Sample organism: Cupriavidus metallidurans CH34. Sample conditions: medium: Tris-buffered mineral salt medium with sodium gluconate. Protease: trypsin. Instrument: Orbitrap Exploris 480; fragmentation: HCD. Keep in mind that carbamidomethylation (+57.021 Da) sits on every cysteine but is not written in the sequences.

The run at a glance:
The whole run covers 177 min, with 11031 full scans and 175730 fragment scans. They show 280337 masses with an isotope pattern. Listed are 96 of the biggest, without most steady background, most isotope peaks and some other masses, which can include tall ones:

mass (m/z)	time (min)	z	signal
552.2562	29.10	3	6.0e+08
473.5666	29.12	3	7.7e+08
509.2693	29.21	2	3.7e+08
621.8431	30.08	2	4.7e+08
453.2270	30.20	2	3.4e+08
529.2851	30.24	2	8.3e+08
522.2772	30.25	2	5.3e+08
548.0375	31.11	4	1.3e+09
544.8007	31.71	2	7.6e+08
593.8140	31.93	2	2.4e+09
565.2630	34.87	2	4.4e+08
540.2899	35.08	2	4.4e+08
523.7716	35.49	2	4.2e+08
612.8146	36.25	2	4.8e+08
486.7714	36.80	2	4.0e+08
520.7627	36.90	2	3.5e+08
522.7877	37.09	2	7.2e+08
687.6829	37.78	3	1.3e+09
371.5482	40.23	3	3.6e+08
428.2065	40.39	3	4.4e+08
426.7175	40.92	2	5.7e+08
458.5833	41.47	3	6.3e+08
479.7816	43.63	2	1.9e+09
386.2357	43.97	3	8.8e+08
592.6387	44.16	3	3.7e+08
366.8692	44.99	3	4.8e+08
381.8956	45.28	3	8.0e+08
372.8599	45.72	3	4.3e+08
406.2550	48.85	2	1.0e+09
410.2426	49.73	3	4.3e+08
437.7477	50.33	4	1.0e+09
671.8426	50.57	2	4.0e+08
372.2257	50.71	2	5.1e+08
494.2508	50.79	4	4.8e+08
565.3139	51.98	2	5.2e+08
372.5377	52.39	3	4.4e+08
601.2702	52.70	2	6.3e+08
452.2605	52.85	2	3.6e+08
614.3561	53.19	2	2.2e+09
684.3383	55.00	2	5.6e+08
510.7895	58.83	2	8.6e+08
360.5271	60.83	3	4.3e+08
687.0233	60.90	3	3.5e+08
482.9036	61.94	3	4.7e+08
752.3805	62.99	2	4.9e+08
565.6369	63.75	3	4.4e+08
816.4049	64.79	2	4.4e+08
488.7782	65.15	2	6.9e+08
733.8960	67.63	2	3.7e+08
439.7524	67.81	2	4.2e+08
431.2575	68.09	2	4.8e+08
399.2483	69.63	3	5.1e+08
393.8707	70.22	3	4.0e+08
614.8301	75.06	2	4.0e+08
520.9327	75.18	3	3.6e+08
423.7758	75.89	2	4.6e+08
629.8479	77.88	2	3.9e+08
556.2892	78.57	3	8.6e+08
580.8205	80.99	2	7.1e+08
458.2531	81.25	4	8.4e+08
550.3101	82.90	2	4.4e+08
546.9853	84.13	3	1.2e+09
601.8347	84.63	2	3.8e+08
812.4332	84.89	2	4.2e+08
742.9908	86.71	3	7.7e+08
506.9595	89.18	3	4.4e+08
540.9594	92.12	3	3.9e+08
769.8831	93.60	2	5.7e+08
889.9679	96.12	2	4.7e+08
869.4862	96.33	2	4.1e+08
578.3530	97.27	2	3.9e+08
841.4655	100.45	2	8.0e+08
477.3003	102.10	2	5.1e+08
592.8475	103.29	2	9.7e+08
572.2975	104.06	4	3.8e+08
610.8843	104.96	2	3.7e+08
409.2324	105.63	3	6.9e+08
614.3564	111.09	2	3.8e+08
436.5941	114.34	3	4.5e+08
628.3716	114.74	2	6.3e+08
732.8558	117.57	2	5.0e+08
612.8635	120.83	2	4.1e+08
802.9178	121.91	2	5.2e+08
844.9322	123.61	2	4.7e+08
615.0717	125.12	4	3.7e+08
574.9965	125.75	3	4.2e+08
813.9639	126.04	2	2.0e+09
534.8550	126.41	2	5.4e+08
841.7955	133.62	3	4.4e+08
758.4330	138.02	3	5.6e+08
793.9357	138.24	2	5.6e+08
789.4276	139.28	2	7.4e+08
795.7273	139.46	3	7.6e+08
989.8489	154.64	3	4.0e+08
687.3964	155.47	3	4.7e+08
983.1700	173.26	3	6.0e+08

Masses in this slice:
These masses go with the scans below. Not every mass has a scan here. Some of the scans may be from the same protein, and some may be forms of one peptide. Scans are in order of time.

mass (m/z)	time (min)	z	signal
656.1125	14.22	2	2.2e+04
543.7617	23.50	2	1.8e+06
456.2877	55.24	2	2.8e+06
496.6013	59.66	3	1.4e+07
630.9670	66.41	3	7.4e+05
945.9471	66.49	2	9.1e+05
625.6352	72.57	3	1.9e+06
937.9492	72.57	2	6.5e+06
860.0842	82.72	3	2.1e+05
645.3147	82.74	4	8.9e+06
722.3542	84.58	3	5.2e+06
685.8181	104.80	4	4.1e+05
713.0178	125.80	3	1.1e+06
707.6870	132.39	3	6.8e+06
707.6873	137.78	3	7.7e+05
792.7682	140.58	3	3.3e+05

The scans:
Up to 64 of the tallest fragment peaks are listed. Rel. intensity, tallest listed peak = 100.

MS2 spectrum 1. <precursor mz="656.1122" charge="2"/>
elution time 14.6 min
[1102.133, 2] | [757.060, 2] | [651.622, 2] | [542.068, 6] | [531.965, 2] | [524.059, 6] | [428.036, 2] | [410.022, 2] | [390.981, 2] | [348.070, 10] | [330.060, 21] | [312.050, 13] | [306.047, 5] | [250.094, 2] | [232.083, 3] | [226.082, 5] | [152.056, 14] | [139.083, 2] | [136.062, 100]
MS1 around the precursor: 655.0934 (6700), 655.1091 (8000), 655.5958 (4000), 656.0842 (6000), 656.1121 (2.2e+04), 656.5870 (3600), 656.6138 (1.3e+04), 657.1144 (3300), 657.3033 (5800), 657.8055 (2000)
Candidate peptides: no confident match

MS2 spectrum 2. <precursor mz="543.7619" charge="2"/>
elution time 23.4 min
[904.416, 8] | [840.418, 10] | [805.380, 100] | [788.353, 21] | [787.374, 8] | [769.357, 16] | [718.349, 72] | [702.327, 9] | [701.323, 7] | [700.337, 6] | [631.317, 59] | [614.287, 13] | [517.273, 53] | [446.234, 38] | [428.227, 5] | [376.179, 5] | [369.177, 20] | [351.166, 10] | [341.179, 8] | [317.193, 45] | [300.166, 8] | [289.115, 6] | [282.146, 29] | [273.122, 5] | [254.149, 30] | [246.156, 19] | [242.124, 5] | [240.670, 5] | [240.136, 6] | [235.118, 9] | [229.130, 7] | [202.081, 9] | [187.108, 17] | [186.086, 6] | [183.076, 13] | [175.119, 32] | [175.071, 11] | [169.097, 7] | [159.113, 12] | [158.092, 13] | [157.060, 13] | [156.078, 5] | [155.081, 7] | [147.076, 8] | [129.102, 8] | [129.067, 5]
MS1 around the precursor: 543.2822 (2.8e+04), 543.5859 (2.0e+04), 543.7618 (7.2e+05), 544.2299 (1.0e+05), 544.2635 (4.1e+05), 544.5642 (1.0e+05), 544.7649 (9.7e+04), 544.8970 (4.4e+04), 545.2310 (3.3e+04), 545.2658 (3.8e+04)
Candidate peptides: {"[Gln->pyro-Glu]-QAVSSNAEAAR": "almost certain, 99%"}
Protein: Bifunctional chorismate mutase/prephenate dehydratase (pheA, Q1LQH4)
Peak identities: int(SS-CO) at 147.076 | a2 at 155.081 | int(SS-H2O) at 157.060 | y1-NH3 at 158.092 | int(VS-CO) at 159.113 | int(VS-H2O) at 169.097 | int(SS) at 175.071 | y1 at 175.119 | b2 at 183.076 | int(NA) at 186.086 | int(VS) at 187.108 | int(SN) at 202.081 | y2-NH3 at 229.130 | y2 at 246.156 | a3 at 254.149 | int(SNA) at 273.122 | b3 at 282.146 | int(SSN) at 289.115 | y3-NH3 at 300.166 | y3 at 317.193 | b4-H2O at 351.166 | b4 at 369.177 | y4-H2O at 428.227 | y4 at 446.234 | y5 at 517.273 | y6-NH3 at 614.287 | y6 at 631.317 | y7-H2O at 700.337 | y7-NH3 at 701.323 | y7 at 718.349 | y8-H2O at 787.374 | y8-NH3 at 788.353 | y8 at 805.380

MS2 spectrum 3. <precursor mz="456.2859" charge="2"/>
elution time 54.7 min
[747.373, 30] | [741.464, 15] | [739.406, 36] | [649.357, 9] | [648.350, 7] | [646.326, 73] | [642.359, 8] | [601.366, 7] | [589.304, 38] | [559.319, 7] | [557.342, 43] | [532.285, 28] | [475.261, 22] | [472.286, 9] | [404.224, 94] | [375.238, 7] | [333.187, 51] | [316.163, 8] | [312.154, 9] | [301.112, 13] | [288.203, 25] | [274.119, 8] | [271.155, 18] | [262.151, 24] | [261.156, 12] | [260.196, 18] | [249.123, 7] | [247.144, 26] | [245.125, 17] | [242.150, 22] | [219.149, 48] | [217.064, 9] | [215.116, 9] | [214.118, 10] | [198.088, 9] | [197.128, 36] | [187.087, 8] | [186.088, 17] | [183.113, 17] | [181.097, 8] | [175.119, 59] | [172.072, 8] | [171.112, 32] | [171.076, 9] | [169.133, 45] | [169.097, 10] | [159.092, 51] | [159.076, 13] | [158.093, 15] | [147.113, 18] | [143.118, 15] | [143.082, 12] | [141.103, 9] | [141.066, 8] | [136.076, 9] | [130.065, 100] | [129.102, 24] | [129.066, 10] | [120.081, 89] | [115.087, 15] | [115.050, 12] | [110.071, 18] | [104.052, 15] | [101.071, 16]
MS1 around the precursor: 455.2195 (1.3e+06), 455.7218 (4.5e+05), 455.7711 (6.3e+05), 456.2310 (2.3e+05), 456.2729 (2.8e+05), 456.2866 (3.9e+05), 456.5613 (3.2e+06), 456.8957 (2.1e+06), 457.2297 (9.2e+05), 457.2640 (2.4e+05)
Candidate peptides: {"VAALPVVSR": "more likely than not, 70%", "none of these": "less likely, 30%"}
Protein: 5-formyltetrahydrofolate cyclo-ligase (Rmet_0175, Q1LS15), if the peptide is right
Peak identities: a2 at 143.118 | y1-NH3 at 158.093 | b2 at 171.112 | y1 at 175.119 | b3 at 242.150 | y2-NH3 at 245.125 | y2 at 262.151 | y5 at 557.342 | y7 at 741.464

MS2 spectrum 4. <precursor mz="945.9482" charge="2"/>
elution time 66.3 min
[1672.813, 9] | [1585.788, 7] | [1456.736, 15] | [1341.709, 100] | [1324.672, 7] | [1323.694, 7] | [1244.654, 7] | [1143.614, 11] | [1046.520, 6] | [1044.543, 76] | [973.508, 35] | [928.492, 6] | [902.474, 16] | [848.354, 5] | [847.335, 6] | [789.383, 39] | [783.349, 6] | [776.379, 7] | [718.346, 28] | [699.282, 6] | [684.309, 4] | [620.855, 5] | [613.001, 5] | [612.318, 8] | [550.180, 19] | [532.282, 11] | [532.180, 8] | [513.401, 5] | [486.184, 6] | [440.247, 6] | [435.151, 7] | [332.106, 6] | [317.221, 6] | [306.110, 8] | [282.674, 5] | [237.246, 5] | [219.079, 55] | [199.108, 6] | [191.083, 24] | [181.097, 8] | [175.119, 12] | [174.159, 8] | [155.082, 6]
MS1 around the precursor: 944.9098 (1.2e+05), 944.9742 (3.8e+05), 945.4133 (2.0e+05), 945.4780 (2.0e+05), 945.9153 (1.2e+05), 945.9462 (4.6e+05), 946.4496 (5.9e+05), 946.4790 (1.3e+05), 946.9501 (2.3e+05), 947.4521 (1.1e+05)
Candidate peptides: {"M[Oxidation]ASEDPTVAAIAGETAANR": "almost certain, 99%"}
Protein: Bifunctional chorismate mutase/prephenate dehydratase (pheA, Q1LQH4)
Peak identities: b2-CH4SO at 155.082 | y1 at 175.119 | int(PT-H2O) at 181.097 | a2 at 191.083 | int(PT) at 199.108 | b2 at 219.079 | b3 at 306.110 | int(SED) at 332.106 | b4 at 435.151 | int(PTVAA) at 440.247 | b5-CH4SO at 486.184 | y5 at 532.282 | b5 at 550.180 | y7 at 718.346 | b8-CH4SO at 783.349 | y8 at 789.383 | y9 at 902.474 | y10 at 973.508 | y11 at 1044.543 | y12 at 1143.614 | y13 at 1244.654 | y14-H2O at 1323.694 | y14-NH3 at 1324.672 | y14 at 1341.709 | y15 at 1456.736 | y16 at 1585.788 | y17 at 1672.813

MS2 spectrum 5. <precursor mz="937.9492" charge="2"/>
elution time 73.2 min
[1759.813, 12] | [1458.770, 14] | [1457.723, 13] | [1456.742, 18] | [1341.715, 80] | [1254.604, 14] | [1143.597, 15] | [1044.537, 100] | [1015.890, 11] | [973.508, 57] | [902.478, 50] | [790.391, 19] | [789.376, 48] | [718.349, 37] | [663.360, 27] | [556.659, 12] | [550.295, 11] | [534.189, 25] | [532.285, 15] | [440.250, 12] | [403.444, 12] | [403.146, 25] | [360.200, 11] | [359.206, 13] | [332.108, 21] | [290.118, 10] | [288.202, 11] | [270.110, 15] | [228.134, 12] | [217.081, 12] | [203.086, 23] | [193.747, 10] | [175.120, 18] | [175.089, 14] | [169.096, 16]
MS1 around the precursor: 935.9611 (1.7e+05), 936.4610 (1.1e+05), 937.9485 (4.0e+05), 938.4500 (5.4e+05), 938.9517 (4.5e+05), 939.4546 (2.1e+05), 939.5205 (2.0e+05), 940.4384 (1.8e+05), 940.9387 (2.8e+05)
Compared with scan 4, this peptide measures about 16.00 Da lighter. Recurring here: that scan's y1, y5, y7, y9, y10, y11, y14 and y15. Shifted by that mass: that scan's b2 to 203.086, b3 to 290.118, b5 to 534.189.
Candidate peptides: {"MASEDPTVAAIAGETAANR": "almost certain, 99%"}
Protein: Bifunctional chorismate mutase/prephenate dehydratase (pheA, Q1LQH4)
Peak identities: a2 at 175.089 | y1 at 175.120 | b2 at 203.086 | int(SE) at 217.081 | b3 at 290.118 | int(SED) at 332.108 | y3 at 360.200 | int(ASED) at 403.146 | int(PTVAA) at 440.250 | y5 at 532.285 | b5 at 534.189 | y7 at 718.349 | y9 at 902.478 | y10 at 973.508 | y11 at 1044.537 | y14 at 1341.715 | y15 at 1456.742

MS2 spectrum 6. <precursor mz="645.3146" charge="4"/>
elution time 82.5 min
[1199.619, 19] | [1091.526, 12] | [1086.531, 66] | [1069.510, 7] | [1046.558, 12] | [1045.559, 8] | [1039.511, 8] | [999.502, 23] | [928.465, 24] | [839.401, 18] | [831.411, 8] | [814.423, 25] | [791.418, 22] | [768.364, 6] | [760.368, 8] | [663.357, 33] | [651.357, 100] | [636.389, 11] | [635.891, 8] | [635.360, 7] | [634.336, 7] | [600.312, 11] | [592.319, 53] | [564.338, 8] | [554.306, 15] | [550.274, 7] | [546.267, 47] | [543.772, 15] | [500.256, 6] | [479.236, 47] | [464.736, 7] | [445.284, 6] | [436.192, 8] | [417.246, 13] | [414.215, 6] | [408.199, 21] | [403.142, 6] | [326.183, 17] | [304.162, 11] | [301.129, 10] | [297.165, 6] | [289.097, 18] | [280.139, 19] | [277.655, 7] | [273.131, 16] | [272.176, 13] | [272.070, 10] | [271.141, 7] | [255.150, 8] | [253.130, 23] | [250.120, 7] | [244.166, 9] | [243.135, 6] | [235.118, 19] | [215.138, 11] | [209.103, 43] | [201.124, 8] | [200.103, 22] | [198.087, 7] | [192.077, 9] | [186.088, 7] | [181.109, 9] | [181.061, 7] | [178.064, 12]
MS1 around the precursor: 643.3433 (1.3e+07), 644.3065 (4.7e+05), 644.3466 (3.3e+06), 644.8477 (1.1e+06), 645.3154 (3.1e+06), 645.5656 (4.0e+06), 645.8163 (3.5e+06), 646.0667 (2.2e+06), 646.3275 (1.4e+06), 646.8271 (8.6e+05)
Candidate peptides: {"AHAQALAQCQNWLSANYPHLER": "almost certain, 99%"}
Protein: Bifunctional chorismate mutase/prephenate dehydratase (pheA, Q1LQH4)
Peak identities: a2 at 181.109 | int(AN) at 186.088 | int(AQ) at 200.103 | int(LS) at 201.124 | b2 at 209.103 | int(LE-CO) at 215.138 | int(PH) at 235.118 | int(LE) at 243.135 | int(AQA) at 271.141 | y4 2+ at 277.655 | b3 at 280.139 | int(QC) at 289.097 | int(NW) at 301.129 | y2 at 304.162 | y5 2+ at 326.183 | int(CQN) at 403.142 | b4 at 408.199 | int(NWL) at 414.215 | y3 at 417.246 | y7 2+ at 464.736 | b5 at 479.236 | y8 2+ at 500.256 | y9 2+ at 543.772 | y4 at 554.306 | b6 at 592.319 | y10 2+ at 600.312 | y5-NH3 at 634.336 | a7 at 635.360 | y5 at 651.357 | b7 at 663.357 | b8 at 791.418 | y6 at 814.423 | y7 at 928.465 | y8 at 999.502 | y9-NH3 at 1069.510 | y9 at 1086.531 | y10 at 1199.619

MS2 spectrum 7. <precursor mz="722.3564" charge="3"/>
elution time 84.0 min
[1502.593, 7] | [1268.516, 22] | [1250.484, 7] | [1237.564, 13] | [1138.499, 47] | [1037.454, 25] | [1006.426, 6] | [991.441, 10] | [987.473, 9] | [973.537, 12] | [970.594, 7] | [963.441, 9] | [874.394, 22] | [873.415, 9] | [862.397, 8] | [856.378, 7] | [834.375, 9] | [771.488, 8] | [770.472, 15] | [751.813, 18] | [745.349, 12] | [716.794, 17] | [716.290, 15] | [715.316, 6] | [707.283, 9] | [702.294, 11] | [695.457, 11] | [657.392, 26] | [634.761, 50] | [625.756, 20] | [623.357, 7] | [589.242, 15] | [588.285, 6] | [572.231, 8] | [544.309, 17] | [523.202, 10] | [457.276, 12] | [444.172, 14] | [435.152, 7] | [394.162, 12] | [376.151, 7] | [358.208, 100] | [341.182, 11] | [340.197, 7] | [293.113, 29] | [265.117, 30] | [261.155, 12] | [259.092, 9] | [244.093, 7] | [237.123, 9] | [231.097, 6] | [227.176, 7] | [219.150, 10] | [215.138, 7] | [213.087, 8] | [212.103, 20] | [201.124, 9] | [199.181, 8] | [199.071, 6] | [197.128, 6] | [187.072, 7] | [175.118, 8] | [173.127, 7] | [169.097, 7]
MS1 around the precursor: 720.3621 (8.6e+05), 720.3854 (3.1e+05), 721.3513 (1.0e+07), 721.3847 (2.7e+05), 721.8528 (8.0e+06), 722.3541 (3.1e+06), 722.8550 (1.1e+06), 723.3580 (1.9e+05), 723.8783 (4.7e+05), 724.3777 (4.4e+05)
Candidate peptides: {"YETEPSGSDQTSLILSVPNK": "almost certain, 99%"}
Protein: Bifunctional chorismate mutase/prephenate dehydratase (pheA, Q1LQH4)
Peak identities: y2 at 261.155 | a2 at 265.117 | b2 at 293.113 | y3-H2O at 340.197 | y3-NH3 at 341.182 | y3 at 358.208 | b3-H2O at 376.151 | b3 at 394.162 | int(PSGSD) at 444.172 | y4 at 457.276 | b4 at 523.202 | y5 at 544.309 | int(PSGSDQ) at 572.231 | y6 at 657.392 | b6 at 707.283 | y7 at 770.472 | y9 at 970.594

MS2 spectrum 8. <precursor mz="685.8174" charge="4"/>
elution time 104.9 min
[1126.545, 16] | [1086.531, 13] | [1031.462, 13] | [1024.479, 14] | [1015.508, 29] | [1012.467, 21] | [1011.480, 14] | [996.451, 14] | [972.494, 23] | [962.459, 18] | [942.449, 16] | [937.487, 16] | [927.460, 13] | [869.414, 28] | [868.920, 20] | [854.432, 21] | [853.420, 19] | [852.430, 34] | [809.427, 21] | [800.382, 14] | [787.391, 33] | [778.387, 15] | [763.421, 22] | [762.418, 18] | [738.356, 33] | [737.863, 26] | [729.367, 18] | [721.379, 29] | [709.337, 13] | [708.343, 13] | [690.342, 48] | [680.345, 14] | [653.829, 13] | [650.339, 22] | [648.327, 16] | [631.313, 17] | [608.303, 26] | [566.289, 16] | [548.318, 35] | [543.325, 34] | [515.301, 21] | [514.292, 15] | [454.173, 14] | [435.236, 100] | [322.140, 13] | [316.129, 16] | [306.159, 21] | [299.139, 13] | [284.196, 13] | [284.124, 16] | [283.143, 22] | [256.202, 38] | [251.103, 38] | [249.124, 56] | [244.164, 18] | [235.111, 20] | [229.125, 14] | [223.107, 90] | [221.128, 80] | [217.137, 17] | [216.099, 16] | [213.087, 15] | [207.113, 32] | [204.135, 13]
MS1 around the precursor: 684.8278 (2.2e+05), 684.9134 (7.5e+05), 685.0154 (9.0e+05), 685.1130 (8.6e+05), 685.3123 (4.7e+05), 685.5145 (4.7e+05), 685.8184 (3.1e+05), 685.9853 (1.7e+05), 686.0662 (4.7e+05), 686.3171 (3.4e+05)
Candidate peptides: {"SGAWEYYFYVDVEGHQHEPAVTR": "highly likely, 90%"}
Protein: Bifunctional chorismate mutase/prephenate dehydratase (pheA, Q1LQH4)
Peak identities: b3 at 216.099 | y5 at 543.325 | y10 2+ at 566.289 | y12 2+ at 680.345 | y13 2+ at 737.863 | y14-H2O 2+ at 778.387 | y14 2+ at 787.391 | y7 at 809.427 | y15 2+ at 868.920 | y15 2+ iso1 at 869.414 | y8 at 937.487 | y16 2+ at 942.449

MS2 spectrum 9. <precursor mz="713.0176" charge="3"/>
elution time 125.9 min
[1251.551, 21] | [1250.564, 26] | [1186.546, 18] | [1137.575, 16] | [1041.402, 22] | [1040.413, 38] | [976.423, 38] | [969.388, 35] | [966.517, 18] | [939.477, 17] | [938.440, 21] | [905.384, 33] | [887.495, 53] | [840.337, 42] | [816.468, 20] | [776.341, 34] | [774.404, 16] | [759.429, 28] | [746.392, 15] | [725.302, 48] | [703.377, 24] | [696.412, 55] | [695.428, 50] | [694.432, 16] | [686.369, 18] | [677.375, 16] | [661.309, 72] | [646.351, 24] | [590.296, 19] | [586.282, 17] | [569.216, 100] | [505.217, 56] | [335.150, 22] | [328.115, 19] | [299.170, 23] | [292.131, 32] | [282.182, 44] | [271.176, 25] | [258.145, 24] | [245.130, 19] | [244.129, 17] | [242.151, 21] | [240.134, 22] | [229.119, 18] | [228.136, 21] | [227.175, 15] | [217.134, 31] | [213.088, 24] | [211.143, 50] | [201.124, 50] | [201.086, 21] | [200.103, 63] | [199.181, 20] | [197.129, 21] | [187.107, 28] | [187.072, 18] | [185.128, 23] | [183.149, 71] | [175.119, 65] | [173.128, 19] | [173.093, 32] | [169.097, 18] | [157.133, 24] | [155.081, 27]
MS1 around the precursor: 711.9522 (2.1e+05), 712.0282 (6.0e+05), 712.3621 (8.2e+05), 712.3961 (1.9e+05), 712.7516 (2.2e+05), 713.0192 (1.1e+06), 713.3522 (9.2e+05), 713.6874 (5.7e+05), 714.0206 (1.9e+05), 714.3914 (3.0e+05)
Candidate peptides: {"AGAVYQLLAPLAEN[Deamidated]GVSM[Oxidation]CR": "almost certain, 99%"}
Protein: Bifunctional chorismate mutase/prephenate dehydratase (pheA, Q1LQH4)
Peak identities: y1 at 175.119 | b3 at 200.103 | int(GAV) at 228.136 | int(GVS) at 244.129 | a4 at 271.176 | int(LAP) at 282.182 | b4 at 299.170 | y2 at 335.150 | y4-CH4SO at 505.217 | y4 at 569.216 | b6 at 590.296 | y12 2+ at 661.309 | b7 at 703.377 | y6 at 725.302 | y7-CH4SO at 776.341 | b8 at 816.468 | y7 at 840.337 | b9 at 887.495 | y8-CH4SO at 905.384 | y8 at 969.388 | y9 at 1040.413 | y11-CH4SO at 1186.546 | y11 at 1250.564

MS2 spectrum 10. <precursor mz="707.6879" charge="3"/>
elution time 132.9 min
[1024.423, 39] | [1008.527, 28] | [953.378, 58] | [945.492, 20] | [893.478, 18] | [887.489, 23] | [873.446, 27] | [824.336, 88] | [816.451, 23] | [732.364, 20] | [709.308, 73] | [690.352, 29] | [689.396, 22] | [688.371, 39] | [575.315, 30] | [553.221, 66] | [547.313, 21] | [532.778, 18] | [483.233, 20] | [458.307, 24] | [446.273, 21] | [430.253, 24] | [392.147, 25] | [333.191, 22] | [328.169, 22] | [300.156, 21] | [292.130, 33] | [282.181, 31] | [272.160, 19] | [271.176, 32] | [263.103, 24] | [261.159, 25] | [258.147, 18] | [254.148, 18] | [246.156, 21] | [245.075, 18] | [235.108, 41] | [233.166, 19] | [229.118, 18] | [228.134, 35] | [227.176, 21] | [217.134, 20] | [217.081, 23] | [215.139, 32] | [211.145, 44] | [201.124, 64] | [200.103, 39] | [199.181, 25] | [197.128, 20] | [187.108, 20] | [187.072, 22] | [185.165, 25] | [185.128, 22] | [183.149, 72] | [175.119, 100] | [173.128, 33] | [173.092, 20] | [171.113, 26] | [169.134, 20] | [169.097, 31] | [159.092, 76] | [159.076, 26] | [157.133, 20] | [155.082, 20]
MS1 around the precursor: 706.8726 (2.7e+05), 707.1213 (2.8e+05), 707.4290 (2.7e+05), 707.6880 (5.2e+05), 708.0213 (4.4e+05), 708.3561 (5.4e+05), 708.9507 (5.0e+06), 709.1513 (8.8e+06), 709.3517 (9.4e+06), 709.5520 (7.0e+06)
Against scan 9, the neutral mass is about 15.99 Da lighter. The peaks in common include scan 9's b3, b8, b9 and y1. Moved by the same mass: that scan's y4 to 553.221, y6 to 709.308, y7 to 824.336, y8 to 953.378, y9 to 1024.423.
Candidate peptides: {"AGAVYQLLAPLAEN[Deamidated]GVSMCR": "highly likely, 90%"}
Protein: Bifunctional chorismate mutase/prephenate dehydratase (pheA, Q1LQH4)
Peak identities: y1 at 175.119 | b3 at 200.103 | int(GAV) at 228.134 | int(LAP) at 282.181 | y4 at 553.221 | y6 at 709.308 | b8 at 816.451 | y7 at 824.336 | b9 at 887.489 | y8 at 953.378 | y9 at 1024.423

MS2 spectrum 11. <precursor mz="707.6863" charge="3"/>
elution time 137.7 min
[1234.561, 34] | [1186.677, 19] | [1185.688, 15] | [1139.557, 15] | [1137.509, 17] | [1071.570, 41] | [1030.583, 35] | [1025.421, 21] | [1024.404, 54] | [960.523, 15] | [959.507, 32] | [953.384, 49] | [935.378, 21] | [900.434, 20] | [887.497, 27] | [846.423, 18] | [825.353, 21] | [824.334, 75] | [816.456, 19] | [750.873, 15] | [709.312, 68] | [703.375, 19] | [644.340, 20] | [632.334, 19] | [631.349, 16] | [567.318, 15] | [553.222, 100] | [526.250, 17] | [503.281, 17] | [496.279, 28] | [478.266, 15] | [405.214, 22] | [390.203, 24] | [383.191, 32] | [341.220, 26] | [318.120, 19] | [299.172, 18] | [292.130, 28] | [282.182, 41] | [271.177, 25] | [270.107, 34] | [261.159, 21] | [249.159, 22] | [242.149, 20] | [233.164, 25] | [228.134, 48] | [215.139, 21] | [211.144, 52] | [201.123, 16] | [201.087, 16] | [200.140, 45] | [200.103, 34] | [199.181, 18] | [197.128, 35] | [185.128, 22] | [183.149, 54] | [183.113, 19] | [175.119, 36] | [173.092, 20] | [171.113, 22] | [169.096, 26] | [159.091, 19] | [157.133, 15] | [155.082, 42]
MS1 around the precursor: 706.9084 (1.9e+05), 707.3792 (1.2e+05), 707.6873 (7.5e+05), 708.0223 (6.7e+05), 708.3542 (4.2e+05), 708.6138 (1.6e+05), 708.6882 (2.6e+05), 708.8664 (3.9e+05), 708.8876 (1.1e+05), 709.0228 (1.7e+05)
Same precursor as scan 10, but 5 min later. Recurring here: that scan's b8, b9, y1, y4, y6, y7, y8 and y9.
Candidate peptides: {"AGAVYQLLAPLAEN[Deamidated]GVSMCR": "almost certain, 99%"}
Protein: Bifunctional chorismate mutase/prephenate dehydratase (pheA, Q1LQH4)
Peak identities: y1 at 175.119 | b3 at 200.103 | int(GAV) at 228.134 | a4 at 271.177 | int(LAP) at 282.182 | b4 at 299.172 | y2-NH3 at 318.120 | int(YQL) at 405.214 | int(PLAEN[Deamidated]) at 526.250 | y4 at 553.222 | b7 at 703.375 | y6 at 709.312 | b8 at 816.456 | y7 at 824.334 | b9 at 887.497 | y8-H2O at 935.378 | y8 at 953.384 | y9 at 1024.404 | y10 at 1137.509 | y11 at 1234.561

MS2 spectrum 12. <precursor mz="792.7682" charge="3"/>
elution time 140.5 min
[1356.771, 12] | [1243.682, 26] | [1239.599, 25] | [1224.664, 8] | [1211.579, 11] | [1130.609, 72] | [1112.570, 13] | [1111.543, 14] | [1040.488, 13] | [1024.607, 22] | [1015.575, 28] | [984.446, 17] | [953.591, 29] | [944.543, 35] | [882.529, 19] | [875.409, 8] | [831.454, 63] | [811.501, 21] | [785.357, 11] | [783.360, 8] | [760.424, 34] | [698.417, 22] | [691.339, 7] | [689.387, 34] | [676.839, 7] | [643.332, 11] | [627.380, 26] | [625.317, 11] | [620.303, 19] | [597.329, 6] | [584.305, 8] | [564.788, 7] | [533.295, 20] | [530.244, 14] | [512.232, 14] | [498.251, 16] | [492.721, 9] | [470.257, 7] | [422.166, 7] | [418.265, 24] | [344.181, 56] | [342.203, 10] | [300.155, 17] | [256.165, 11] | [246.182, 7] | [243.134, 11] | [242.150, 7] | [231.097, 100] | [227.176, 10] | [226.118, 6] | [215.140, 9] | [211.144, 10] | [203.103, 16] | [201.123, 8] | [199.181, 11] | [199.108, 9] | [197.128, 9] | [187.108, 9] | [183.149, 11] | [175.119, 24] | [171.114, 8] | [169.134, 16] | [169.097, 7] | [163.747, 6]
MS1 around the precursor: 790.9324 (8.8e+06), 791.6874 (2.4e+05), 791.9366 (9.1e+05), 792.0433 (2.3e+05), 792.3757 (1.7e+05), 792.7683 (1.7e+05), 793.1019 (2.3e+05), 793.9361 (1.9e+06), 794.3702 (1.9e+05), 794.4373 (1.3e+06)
Candidate peptides: {"AALPDRETADAQIAAALAPLLER": "almost certain, 99%"}
Protein: 5-formyltetrahydrofolate cyclo-ligase (Rmet_0175, Q1LS15)
Peak identities: y1 at 175.119 | b3 at 256.165 | b10-NH3 2+ at 512.232 | b12 2+ at 620.303 | y5 at 627.380 | b13 2+ at 676.839 | y6 at 698.417 | y7 at 811.501 | y8 at 882.529 | y9 at 953.591 | y10 at 1024.607 | b10 at 1040.488 | b11 at 1111.543 | b12 at 1239.599

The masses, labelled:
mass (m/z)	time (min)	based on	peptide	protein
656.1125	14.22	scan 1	unassigned	-
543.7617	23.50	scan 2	[Gln->pyro-Glu]-QAVSSNAEAAR	pheA
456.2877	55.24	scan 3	VAALPVVSR (uncertain)	5-formyltetrahydrofolate cyclo-ligase (Q1LS15), if the peptide is right
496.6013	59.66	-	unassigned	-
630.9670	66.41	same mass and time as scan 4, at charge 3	M[Oxidation]ASEDPTVAAIAGETAANR	pheA
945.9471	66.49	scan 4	M[Oxidation]ASEDPTVAAIAGETAANR	pheA
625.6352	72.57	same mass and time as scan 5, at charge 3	MASEDPTVAAIAGETAANR	pheA
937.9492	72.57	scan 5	MASEDPTVAAIAGETAANR	pheA
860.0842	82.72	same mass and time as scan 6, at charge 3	AHAQALAQCQNWLSANYPHLER	pheA
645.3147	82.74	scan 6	AHAQALAQCQNWLSANYPHLER	pheA
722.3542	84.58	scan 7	YETEPSGSDQTSLILSVPNK	pheA
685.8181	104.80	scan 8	SGAWEYYFYVDVEGHQHEPAVTR	pheA
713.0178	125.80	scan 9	AGAVYQLLAPLAEN[Deamidated]GVSM[Oxidation]CR	pheA
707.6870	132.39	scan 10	AGAVYQLLAPLAEN[Deamidated]GVSMCR	pheA
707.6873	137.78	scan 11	AGAVYQLLAPLAEN[Deamidated]GVSMCR	pheA
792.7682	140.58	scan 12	AALPDRETADAQIAAALAPLLER	5-formyltetrahydrofolate cyclo-ligase (Q1LS15)

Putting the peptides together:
- Scans 2, 4, 5, 6, 7, 8, 9, 10 and 11: 6 peptides of Bifunctional chorismate mutase/prephenate dehydratase (pheA, Q1LQH4). These scans cover residues 219-270, 296-335 and 343-365 of its 387 residues.